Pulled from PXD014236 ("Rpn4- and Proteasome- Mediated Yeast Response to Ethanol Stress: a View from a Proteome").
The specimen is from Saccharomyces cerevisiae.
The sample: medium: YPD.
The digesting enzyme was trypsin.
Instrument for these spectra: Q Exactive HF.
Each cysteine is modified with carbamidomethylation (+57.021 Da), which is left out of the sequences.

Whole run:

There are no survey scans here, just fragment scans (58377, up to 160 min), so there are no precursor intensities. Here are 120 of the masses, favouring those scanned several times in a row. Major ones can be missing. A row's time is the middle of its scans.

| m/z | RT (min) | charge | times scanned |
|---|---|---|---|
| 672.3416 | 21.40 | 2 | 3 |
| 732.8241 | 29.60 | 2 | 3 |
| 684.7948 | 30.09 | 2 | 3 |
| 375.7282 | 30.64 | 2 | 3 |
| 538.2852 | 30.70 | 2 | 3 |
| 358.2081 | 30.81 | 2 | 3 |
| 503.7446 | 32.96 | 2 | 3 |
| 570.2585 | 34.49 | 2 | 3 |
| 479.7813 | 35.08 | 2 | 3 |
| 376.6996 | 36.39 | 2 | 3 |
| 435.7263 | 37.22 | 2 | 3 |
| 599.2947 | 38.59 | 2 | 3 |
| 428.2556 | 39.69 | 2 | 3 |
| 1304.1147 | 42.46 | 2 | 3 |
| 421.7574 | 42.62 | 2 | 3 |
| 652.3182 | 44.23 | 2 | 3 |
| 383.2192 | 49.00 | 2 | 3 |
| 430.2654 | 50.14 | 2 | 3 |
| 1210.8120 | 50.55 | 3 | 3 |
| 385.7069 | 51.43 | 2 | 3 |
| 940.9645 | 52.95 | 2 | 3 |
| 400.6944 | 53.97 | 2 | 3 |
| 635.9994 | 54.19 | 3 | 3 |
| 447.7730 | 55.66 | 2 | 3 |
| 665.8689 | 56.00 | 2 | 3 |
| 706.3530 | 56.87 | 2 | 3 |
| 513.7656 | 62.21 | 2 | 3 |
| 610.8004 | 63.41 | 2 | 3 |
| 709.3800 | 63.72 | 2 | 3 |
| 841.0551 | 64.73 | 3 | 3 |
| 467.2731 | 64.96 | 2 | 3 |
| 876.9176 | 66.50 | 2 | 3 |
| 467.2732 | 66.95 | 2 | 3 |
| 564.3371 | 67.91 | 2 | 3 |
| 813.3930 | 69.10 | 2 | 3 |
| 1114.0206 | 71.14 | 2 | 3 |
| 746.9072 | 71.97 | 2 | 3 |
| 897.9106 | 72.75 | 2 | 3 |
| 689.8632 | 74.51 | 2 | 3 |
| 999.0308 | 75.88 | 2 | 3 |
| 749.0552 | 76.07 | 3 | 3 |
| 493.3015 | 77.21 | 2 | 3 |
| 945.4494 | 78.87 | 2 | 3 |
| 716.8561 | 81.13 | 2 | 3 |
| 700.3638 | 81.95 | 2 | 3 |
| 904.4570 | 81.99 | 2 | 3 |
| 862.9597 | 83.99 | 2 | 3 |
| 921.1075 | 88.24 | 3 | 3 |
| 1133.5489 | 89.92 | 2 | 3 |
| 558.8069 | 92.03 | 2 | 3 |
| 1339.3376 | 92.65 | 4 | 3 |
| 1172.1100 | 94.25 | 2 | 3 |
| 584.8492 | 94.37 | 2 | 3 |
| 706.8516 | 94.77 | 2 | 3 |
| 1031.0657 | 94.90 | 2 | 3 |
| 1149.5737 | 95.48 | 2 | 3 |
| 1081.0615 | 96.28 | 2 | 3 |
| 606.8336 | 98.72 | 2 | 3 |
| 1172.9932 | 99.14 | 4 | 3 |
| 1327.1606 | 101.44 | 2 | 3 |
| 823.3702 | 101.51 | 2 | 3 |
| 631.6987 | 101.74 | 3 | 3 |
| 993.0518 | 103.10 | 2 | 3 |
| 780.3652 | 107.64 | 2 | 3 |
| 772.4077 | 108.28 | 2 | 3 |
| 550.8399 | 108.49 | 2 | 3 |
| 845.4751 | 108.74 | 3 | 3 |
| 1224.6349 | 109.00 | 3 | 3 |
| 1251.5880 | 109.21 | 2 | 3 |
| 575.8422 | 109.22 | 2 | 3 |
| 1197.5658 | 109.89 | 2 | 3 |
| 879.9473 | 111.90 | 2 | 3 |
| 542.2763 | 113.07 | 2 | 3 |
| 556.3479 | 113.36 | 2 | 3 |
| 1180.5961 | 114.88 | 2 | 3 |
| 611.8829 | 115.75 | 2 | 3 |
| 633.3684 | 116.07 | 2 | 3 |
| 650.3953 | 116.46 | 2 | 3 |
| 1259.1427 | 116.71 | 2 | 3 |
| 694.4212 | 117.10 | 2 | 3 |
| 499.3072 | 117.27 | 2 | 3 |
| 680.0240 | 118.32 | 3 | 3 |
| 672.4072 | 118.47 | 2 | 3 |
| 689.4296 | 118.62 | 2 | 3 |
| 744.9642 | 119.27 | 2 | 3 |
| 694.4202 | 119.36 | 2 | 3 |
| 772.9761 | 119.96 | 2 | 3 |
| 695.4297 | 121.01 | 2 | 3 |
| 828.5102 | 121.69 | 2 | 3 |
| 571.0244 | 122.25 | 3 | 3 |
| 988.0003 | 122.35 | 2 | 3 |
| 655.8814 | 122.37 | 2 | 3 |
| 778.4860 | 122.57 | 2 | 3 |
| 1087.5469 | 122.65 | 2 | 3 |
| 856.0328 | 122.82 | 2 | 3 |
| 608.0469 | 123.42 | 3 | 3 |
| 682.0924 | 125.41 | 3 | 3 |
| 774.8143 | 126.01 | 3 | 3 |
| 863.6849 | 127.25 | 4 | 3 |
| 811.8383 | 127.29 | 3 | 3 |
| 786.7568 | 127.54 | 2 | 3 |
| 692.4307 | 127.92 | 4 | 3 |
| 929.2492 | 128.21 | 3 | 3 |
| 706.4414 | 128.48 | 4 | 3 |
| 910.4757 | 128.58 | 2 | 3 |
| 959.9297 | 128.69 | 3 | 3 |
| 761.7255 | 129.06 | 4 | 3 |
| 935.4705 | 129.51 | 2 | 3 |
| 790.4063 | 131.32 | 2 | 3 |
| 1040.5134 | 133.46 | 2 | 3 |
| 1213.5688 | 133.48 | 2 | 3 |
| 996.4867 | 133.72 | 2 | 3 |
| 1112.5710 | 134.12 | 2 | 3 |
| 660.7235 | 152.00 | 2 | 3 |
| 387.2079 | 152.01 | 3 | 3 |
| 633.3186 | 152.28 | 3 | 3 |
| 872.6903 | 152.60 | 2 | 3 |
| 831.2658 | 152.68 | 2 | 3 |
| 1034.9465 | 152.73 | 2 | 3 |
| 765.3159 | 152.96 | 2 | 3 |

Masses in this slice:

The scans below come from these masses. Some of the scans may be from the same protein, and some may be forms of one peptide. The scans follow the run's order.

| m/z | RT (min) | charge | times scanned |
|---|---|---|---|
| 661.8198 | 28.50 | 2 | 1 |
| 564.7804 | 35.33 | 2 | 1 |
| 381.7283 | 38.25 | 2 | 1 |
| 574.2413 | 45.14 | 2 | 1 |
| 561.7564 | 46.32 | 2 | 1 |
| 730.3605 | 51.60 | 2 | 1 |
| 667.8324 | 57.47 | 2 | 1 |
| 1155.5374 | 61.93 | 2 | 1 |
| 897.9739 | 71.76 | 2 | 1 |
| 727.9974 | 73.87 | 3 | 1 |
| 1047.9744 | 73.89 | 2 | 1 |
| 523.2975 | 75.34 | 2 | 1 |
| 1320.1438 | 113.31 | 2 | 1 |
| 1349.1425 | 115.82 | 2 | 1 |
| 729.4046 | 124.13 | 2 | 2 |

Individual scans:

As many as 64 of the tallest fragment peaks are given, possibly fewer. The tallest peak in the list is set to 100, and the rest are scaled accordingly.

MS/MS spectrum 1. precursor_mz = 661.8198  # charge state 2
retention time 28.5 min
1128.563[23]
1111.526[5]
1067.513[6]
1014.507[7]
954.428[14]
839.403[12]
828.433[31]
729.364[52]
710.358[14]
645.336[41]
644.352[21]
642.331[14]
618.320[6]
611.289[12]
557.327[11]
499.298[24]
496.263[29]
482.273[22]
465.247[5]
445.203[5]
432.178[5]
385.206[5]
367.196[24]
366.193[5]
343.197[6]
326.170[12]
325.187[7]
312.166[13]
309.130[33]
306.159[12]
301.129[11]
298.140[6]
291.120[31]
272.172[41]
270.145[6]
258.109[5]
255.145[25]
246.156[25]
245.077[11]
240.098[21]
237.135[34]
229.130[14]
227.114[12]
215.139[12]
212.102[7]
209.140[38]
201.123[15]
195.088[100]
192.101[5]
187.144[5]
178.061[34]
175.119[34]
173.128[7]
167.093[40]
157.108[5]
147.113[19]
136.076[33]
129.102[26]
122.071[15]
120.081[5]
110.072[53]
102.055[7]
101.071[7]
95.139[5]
Ion assignments: 175.12 = y_1 +R, 272.17 = y_2 +P, 642.33 = y_7, 729.36 = y_8 +S, 828.43 = y_9 +V, 1014.51 = y_10 +W, 1128.56 = y_11 +N, 195.09 = b_2 +GH, 309.13 = b_3 +N, 157.11 = y_1-H2O, 255.15 = y_2-NH3, 312.17 = y_3-NH3, 1111.53 = y_11-NH3, 291.12 = b_3-H2O, 167.09 = a_2, 301.13 = internal NW, 101.07 = immonium Q, 110.07 = immonium H
Peptide: GHNWVSGQGAGPR
Certainty: 0.99
Source protein: Elongation factor 3A (YEF3, P16521)

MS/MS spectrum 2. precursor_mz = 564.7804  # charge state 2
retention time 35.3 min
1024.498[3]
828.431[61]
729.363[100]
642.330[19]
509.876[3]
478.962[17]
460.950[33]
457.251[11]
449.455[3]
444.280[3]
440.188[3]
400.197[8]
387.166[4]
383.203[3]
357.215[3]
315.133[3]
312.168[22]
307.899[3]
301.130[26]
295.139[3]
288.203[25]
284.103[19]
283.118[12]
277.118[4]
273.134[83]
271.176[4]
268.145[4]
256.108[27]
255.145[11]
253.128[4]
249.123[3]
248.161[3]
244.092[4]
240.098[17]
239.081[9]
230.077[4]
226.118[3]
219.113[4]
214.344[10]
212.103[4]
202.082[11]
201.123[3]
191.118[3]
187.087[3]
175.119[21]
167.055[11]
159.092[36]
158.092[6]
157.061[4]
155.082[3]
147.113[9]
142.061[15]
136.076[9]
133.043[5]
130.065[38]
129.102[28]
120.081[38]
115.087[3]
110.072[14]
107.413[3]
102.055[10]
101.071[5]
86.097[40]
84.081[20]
Relative to scan 1, the neutral mass is about 194.08 Da lighter. The peaks in common include scan 1's y_1, y_7, y_8 and y_9.
Ion assignments: 175.12 = y_1 +R, 457.25 = y_5, 642.33 = y_7 +GQ, 729.36 = y_8 +S, 828.43 = y_9 +V, 301.13 = b_2 +NW, 400.20 = b_3 +V, 158.09 = y_1-NH3, 255.15 = y_2-NH3, 312.17 = y_3-NH3, 383.20 = y_4-NH3, 283.12 = b_2-H2O, 284.10 = b_2-NH3, 273.13 = a_2, 155.08 = internal GP, 226.12 = internal AGP, 101.07 = immonium Q, 159.09 = immonium W
Peptide: NWVSGQGAGPR
Certainty: 0.99
Source protein: Elongation factor 3A (YEF3, P16521)

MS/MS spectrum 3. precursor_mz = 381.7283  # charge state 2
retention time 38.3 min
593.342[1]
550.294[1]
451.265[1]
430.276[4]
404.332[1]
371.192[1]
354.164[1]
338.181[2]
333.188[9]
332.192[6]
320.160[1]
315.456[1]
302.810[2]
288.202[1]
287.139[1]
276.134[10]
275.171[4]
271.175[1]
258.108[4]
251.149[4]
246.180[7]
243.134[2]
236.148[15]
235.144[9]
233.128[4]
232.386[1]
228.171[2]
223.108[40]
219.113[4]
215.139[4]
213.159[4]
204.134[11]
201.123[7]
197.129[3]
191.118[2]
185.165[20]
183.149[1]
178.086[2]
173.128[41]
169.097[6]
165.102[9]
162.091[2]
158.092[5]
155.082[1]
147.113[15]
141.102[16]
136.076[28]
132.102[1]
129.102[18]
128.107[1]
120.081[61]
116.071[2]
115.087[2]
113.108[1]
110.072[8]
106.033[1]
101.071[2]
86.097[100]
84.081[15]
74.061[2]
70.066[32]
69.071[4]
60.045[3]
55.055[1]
Ion assignments: 147.11 = y_1 +K, 204.13 = y_2 +G, 275.17 = y_3 +A, 332.19 = y_4 +G, 550.29 = y_6 +AF, 213.16 = b_2 +IV, 129.10 = y_1-H2O, 185.17 = a_2, 276.13 = internal AFG, 84.08 = immonium K-NH3, 86.10 = immonium L/I, 120.08 = immonium F
Peptide: IVAFGAGK
Certainty: 0.95
Source protein: Elongator complex protein 2 (ELP2, P42935)

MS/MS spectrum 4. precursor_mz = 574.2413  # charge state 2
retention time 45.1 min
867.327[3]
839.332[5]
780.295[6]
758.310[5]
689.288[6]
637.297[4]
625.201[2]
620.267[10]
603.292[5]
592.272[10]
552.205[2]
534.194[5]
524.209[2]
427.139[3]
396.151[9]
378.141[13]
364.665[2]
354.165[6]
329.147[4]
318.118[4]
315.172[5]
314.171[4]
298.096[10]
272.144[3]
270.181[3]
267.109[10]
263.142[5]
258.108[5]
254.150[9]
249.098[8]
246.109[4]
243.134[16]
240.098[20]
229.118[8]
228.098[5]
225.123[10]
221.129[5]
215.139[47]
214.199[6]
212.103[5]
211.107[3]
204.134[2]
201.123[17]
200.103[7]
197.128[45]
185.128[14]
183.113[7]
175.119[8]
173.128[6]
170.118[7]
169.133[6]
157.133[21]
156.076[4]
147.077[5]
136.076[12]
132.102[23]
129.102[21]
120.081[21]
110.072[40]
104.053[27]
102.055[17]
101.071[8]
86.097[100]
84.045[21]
Ion assignments: 132.10 = y_1 +L, 263.14 = y_2 +M, 243.13 = b_2 +EI, 758.31 = y_6-H2O, 225.12 = b_2-H2O, 354.17 = b_3-H2O, 620.27 = b_5-H2O, 780.30 = b_6-H2O, 867.33 = b_7-H2O, 102.06 = a_1, 215.14 = a_2, 249.10 = internal EH-H2O, 267.11 = internal EH, 298.10 = internal HC, 378.14 = internal EEH-H2O, 396.15 = internal EEH, 427.14 = internal EHC, 84.05 = immonium E-H2O, 86.10 = immonium L/I, 104.05 = immonium M, 110.07 = immonium H
Peptide: EIEEHCSML
Certainty: 0.35
Other possibilities: anything else (confidence 0.65)
Source protein: Elongation factor 3A (YEF3, P16521), if the peptide is right

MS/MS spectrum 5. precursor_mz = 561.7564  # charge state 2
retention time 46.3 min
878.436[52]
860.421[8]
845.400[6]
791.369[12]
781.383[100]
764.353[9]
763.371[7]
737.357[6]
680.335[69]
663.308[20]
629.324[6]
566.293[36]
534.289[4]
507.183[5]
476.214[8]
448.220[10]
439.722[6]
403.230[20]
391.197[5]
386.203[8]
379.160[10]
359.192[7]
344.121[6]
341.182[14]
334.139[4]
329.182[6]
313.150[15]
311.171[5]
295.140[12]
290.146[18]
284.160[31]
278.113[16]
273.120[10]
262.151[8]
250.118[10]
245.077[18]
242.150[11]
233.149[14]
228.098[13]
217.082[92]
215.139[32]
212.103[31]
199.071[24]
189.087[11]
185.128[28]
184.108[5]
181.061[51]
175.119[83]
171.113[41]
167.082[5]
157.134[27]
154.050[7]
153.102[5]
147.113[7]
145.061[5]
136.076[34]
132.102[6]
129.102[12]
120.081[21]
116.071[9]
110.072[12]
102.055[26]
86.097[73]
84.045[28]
Ion assignments: 175.12 = y_1 +R, 290.15 = y_2 +D, 403.23 = y_3 +L, 566.29 = y_4 +Y, 680.34 = y_5 +N, 781.38 = y_6 +T, 391.20 = y_6++, 878.44 = y_7 +P, 439.72 = y_7++, 245.08 = b_2 +DE, 273.12 = y_2-NH3, 386.20 = y_3-NH3, 663.31 = y_5-NH3, 763.37 = y_6-H2O, 764.35 = y_6-NH3, 860.42 = y_7-H2O, 217.08 = a_2, 250.12 = internal NY-CO, 278.11 = internal NY, 295.14 = internal PTN-H2O, 313.15 = internal PTN, 379.16 = internal TNY, 476.21 = internal PTNY, 84.05 = immonium E-H2O, 86.10 = immonium L/I, 102.06 = immonium E, 136.08 = immonium Y
Peptide: DEPTNYLDR
Certainty: 0.99
Source protein: Elongation factor 3A (YEF3, P16521) (or a close relative)

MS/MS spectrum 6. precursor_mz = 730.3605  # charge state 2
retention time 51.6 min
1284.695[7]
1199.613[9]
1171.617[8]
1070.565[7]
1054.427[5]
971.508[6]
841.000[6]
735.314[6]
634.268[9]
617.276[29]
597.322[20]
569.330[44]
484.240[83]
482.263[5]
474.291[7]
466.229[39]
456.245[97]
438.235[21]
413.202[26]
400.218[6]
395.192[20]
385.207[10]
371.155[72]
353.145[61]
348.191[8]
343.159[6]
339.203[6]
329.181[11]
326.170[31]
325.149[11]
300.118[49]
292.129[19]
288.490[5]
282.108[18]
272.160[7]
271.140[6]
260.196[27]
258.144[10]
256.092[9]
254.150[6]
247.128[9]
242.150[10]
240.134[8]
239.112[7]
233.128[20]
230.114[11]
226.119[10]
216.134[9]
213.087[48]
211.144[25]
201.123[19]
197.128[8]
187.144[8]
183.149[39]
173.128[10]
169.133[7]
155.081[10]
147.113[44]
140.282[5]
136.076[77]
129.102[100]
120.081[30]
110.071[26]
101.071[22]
Ion assignments: none made
Peptide: not identified

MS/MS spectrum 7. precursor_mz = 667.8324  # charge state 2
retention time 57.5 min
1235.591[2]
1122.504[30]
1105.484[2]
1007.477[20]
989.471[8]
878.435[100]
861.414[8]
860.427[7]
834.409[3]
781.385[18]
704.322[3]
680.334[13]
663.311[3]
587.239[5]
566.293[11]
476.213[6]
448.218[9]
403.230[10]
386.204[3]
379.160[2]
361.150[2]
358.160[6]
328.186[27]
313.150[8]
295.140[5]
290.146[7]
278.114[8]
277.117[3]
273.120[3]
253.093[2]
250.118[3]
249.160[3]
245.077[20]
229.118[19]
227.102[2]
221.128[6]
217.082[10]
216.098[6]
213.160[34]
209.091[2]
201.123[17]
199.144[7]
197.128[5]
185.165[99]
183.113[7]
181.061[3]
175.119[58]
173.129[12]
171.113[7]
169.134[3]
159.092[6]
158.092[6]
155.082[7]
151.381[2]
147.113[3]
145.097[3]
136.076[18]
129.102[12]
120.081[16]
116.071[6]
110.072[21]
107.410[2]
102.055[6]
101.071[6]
Compared with scan 5, the neutral mass is about 212.15 Da heavier. Recurring here: scan 5's y_1, y_2, y_3, y_4, y_5, y_6 and y_7.
Ion assignments: 175.12 = y_1 +R, 290.15 = y_2 +D, 403.23 = y_3 +L, 566.29 = y_4 +Y, 680.33 = y_5 +N, 781.39 = y_6 +T, 878.44 = y_7 +P, 1007.48 = y_8 +E, 1122.50 = y_9 +D, 1235.59 = y_10 +L, 213.16 = b_2 +VL, 328.19 = b_3 +D, 158.09 = y_1-NH3, 273.12 = y_2-NH3, 386.20 = y_3-NH3, 663.31 = y_5-NH3, 860.43 = y_7-H2O, 861.41 = y_7-NH3, 989.47 = y_8-H2O, 1105.48 = y_9-NH3, 185.17 = a_2, 201.12 = internal LD-CO, 209.09 = internal EP-H2O, 216.10 = internal TN, 217.08 = internal DE-CO, 227.10 = internal EP, 229.12 = internal LD, 245.08 = internal DE, 250.12 = internal NY-CO, 278.11 = internal NY, 295.14 = internal PTN-H2O, 313.15 = internal PTN, 358.16 = internal LDE, 361.15 = internal TNY-H2O, 379.16 = internal TNY, 476.21 = internal PTNY, 704.32 = internal PTNYLD, 102.06 = immonium E, 136.08 = immonium Y
Peptide: VLDEPTNYLDR
Certainty: 0.99
Source protein: Elongation factor 3A (YEF3, P16521) (or a close relative)

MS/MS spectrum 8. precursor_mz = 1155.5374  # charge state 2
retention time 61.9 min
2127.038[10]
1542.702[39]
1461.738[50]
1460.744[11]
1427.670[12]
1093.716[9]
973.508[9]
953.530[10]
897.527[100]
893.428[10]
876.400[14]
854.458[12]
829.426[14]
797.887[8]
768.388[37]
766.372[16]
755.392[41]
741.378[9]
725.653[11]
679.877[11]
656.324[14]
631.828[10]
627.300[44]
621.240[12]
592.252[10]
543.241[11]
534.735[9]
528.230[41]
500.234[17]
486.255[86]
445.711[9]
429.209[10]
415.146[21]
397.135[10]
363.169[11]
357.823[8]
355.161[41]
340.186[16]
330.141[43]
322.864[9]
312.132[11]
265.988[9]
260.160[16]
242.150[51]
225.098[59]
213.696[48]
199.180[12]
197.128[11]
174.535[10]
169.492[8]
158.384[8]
Ion assignments: 330.14 = y_3 +SHS, 429.21 = y_4 +V, 768.39 = y_7 +PEI, 766.37 = b_6, 1427.67 = b_12, 1542.70 = b_13 +D, 225.10 = y_2-H2O, 312.13 = y_3-H2O, 340.19 = internal PEI
Peptide: KEIEEHCSMLGLDPEIVSHS
Certainty: 0.90
Source protein: Elongation factor 3A (YEF3, P16521)

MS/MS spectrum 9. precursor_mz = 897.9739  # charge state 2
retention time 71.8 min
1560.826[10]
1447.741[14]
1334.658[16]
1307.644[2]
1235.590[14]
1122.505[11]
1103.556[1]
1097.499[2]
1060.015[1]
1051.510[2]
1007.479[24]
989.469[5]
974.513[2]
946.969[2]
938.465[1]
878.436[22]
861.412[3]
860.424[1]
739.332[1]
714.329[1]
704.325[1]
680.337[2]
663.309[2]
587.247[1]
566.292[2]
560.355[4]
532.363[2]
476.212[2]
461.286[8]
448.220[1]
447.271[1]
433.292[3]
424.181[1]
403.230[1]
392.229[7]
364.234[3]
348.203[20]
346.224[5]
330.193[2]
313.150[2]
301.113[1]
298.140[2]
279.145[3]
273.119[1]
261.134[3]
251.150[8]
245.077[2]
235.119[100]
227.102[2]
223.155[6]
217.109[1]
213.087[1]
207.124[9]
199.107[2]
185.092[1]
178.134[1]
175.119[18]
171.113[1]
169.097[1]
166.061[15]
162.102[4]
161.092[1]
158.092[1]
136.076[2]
Ion assignments: 175.12 = y_1 +R, 403.23 = y_3 +LD, 566.29 = y_4 +Y, 680.34 = y_5 +N, 878.44 = y_7 +PT, 1007.48 = y_8 +E, 1122.51 = y_9 +D, 1235.59 = y_10 +L, 1334.66 = y_11 +V, 1447.74 = y_12 +L, 1560.83 = y_13 +L, 235.12 = b_2 +PH, 348.20 = b_3 +L, 461.29 = b_4 +L, 560.36 = b_5 +V, 158.09 = y_1-NH3, 273.12 = y_2-NH3, 663.31 = y_5-NH3, 860.42 = y_7-H2O, 861.41 = y_7-NH3, 989.47 = y_8-H2O, 217.11 = b_2-H2O, 330.19 = b_3-H2O, 207.12 = a_2, 433.29 = a_4, 532.36 = a_5, 171.11 = internal PT-CO, 199.11 = internal PT, 223.16 = internal HL-CO, 227.10 = internal EP, 245.08 = internal DE, 251.15 = internal HL, 313.15 = internal PTN, 364.23 = internal HLL, 476.21 = internal PTNY, 704.33 = internal PTNYLD, 136.08 = immonium Y
Peptide: PHLLVLDEPTNYLDR
Certainty: 0.50
Other possibilities: PHLIVLDEPTNYLDR (confidence 0.50)
The sequence fits with Ile and with Leu.
Source protein: Elongation factor 3A (YEF3, P16521) (or a close relative)

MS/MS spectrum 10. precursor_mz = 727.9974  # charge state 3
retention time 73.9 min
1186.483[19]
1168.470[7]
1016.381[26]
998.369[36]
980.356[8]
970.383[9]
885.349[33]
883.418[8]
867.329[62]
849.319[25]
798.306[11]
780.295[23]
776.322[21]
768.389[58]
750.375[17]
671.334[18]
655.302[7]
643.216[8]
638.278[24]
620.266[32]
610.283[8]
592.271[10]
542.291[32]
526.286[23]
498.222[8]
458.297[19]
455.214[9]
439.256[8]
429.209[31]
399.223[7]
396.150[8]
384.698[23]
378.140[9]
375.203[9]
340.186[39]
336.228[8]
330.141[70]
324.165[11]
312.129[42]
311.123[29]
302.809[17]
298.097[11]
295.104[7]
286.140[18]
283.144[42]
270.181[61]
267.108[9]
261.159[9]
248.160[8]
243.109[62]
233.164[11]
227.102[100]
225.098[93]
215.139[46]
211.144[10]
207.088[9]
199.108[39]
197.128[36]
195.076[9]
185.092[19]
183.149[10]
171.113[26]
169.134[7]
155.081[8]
Relative to scan 8, this peptide measures about 128.09 Da lighter. The peaks in common include scan 8's y_3, y_4 and y_7. Moved by the same mass: scan 8's b_6 to 638.28 (b_5 here).
Ion assignments: 243.11 = y_2 +HS, 330.14 = y_3 +S, 429.21 = y_4 +V, 542.29 = y_5 +I, 671.33 = y_6 +E, 768.39 = y_7 +P, 384.70 = y_7++, 883.42 = y_8 +D, 638.28 = b_5, 798.31 = b_6 +C, 885.35 = b_7 +S, 1016.38 = b_8 +M, 1186.48 = b_10 +LG, 225.10 = y_2-H2O, 312.13 = y_3-H2O, 750.38 = y_7-H2O, 620.27 = b_5-H2O, 780.30 = b_6-H2O, 867.33 = b_7-H2O, 998.37 = b_8-H2O, 1168.47 = b_10-H2O, 215.14 = a_2, 610.28 = a_5, 171.11 = internal LG, 199.11 = internal PE-CO, 227.10 = internal PE, 267.11 = internal EH, 286.14 = internal GLD, 298.10 = internal HC, 324.17 = internal VSH, 340.19 = internal PEI, 378.14 = internal EEH-H2O, 396.15 = internal EEH, 399.22 = internal LGLD, 439.26 = internal PEIV, 455.21 = internal LDPE, 526.29 = internal PEIVS
Peptide: EIEEHCSMLGLDPEIVSHS
Certainty: 0.99
Source protein: Elongation factor 3A (YEF3, P16521)

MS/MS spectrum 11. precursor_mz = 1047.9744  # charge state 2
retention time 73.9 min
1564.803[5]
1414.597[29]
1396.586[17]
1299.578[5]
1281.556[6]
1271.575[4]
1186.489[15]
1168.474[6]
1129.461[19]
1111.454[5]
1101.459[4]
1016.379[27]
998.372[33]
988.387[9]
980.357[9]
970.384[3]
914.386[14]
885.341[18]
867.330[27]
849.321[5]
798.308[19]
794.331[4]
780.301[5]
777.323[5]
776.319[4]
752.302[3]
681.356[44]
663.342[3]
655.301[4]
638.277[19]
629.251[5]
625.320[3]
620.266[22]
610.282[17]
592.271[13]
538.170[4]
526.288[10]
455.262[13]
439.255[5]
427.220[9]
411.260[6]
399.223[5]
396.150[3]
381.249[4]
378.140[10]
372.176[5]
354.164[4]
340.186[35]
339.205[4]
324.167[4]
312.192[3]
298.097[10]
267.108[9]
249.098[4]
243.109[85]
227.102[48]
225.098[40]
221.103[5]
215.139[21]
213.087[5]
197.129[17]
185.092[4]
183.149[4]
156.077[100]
Compared with scan 10, this peptide measures about 87.04 Da lighter. Recurring here: that scan's b_5, b_6, b_7, b_8 and b_10. Moved by the same mass: that scan's y_2 to 156.08 (y_1 here), y_3 to 243.11 (y_2 here), y_5 to 455.26 (y_4 here), y_7 to 681.36 (y_6 here).
Ion assignments: 156.08 = y_1 +H, 243.11 = y_2 +S, 455.26 = y_4 +IV, 681.36 = y_6 +PE, 372.18 = b_3 +EIE, 638.28 = b_5 +EH, 798.31 = b_6 +C, 885.34 = b_7 +S, 1016.38 = b_8 +M, 1129.46 = b_9 +L, 1186.49 = b_10 +G, 1299.58 = b_11 +L, 1414.60 = b_12 +D, 225.10 = y_2-H2O, 324.17 = y_3-H2O, 663.34 = y_6-H2O, 354.16 = b_3-H2O, 620.27 = b_5-H2O, 780.30 = b_6-H2O, 867.33 = b_7-H2O, 998.37 = b_8-H2O, 1111.45 = b_9-H2O, 1168.47 = b_10-H2O, 1281.56 = b_11-H2O, 1396.59 = b_12-H2O, 215.14 = a_2, 610.28 = a_5, 988.39 = a_8, 1271.58 = a_11, 185.09 = internal DP-CO, 213.09 = internal DP, 227.10 = internal PE, 249.10 = internal EH-H2O, 267.11 = internal EH, 298.10 = internal HC, 340.19 = internal PEI, 378.14 = internal EEH-H2O, 396.15 = internal EEH, 399.22 = internal LGLD, 439.26 = internal PEIV, 526.29 = internal PEIVS
Peptide: EIEEHCSMLGLDPEIVSH
Certainty: 0.99
Source protein: Elongation factor 3A (YEF3, P16521)

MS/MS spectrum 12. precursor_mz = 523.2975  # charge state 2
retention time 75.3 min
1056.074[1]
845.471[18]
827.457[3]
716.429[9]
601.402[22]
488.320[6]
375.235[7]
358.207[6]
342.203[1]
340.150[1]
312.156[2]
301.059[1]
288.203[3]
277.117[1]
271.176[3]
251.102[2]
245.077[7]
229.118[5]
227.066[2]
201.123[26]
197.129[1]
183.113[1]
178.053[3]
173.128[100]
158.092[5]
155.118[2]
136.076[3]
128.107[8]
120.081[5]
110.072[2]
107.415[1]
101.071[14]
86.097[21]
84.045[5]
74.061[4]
Ion assignments: 288.20 = y_2 +IR, 488.32 = y_4 +SL, 601.40 = y_5 +I, 716.43 = y_6 +D, 845.47 = y_7 +E, 201.12 = b_2 +VT, 158.09 = y_1-NH3, 271.18 = y_2-NH3, 827.46 = y_7-H2O, 183.11 = b_2-H2O, 312.16 = b_3-H2O, 173.13 = a_2, 227.07 = internal ED-H2O, 229.12 = internal DI, 245.08 = internal ED, 74.06 = immonium T, 84.05 = immonium E-H2O, 86.10 = immonium L/I
Peptide: VTEDISLIR
Certainty: 0.95
Source protein: Transcriptional regulatory protein SDS3 (SDS3, P40505)

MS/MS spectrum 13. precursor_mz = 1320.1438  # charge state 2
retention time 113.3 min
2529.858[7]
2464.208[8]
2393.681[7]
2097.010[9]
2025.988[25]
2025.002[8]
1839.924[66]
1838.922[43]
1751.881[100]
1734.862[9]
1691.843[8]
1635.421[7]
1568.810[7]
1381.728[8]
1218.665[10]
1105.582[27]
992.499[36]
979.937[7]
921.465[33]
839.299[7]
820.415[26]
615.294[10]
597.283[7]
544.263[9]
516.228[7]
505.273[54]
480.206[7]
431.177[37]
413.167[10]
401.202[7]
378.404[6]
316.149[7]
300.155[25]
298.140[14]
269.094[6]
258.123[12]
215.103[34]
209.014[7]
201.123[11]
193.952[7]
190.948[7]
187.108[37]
Ion assignments: 505.27 = y_4, 820.42 = y_7 +SLD, 921.47 = y_8 +T, 992.50 = y_9 +A, 1105.58 = y_10 +L, 1218.67 = y_11 +L, 1381.73 = y_12 +Y, 1751.88 = y_16, 1838.92 = y_17 +S, 2025.00 = y_18 +W, 215.10 = b_2 +DV, 316.15 = b_3 +T, 431.18 = b_4 +D, 544.26 = b_5 +I, 615.29 = b_6 +A, 1734.86 = y_16-NH3, 298.14 = b_3-H2O, 413.17 = b_4-H2O, 597.28 = b_6-H2O, 187.11 = a_2, 201.12 = internal VT, 258.12 = internal AW, 300.16 = internal DIA, 401.20 = internal TDIA, 1839.92 = y_17 isotope
Peptide: DVTDIAWSPSGEYLLATSLDQTTR
Certainty: 0.99
Source protein: Elongator complex protein 2 (ELP2, P42935)

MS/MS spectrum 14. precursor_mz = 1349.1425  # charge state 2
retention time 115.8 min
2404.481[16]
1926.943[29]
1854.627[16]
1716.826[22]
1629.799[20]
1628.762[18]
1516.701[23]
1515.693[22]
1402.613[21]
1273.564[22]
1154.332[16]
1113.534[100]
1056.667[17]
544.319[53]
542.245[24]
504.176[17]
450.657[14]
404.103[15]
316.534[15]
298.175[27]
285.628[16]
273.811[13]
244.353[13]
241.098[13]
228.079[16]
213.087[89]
Ion assignments: 544.32 = y_4, 1113.53 = y_9, 1273.56 = y_10 +C, 1402.61 = y_11 +E, 1515.69 = y_12 +L, 1628.76 = y_13 +L, 213.09 = b_2-H2O, 298.18 = internal PLS, 504.18 = internal MEDQ, 542.25 = internal PDITD, 1516.70 = y_12 isotope
Peptide: ETPDITDPLSLLECPPMEDQLQR
Certainty: 0.90
Source protein: Elongator complex protein 2 (ELP2, P42935)

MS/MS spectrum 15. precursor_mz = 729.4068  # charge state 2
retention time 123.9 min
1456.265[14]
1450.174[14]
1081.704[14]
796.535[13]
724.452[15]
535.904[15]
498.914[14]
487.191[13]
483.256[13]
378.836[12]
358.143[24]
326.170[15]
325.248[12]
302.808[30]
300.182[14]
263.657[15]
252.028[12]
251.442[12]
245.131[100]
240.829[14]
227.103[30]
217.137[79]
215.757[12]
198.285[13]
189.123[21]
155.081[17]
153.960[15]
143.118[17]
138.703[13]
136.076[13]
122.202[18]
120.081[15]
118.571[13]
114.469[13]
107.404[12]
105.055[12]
Ion assignments: none made
Peptide: unassigned

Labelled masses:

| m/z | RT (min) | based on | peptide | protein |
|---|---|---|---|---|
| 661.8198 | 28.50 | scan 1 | GHNWVSGQGAGPR | YEF3 |
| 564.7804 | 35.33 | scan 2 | NWVSGQGAGPR | YEF3 |
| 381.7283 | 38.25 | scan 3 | IVAFGAGK | ELP2 |
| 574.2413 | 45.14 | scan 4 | EIEEHCSML (only a guess) | YEF3, if the peptide is right |
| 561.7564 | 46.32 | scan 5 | DEPTNYLDR | YEF3 (or a close relative) |
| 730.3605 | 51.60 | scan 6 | unknown | - |
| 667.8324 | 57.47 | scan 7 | VLDEPTNYLDR | YEF3 (or a close relative) |
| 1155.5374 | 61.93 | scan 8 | KEIEEHCSMLGLDPEIVSHS | YEF3 |
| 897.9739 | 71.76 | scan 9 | PHLLVLDEPTNYLDR (I or L uncertain) | YEF3 (or a close relative) |
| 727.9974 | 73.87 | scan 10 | EIEEHCSMLGLDPEIVSHS | YEF3 |
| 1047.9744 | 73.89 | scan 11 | EIEEHCSMLGLDPEIVSH | YEF3 |
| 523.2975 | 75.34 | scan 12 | VTEDISLIR | SDS3 |
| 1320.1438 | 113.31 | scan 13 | DVTDIAWSPSGEYLLATSLDQTTR | ELP2 |
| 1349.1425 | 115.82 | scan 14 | ETPDITDPLSLLECPPMEDQLQR | ELP2 |
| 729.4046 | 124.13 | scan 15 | unknown | - |

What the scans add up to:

- Scans 1, 2, 5, 7, 8, 9, 10 and 11: 8 peptides of Elongation factor 3A (YEF3, P16521). These scans cover residues 873-892, 915-929 and 975-987 of its 1044 residues. 3 of the peptides could also come from a close relative. Scan 4 may belong here too.
- Scans 3, 13 and 14: 3 peptides of Elongator complex protein 2 (ELP2, P42935). These scans cover residues 29-36, 387-410 and 522-544 of its 788 residues.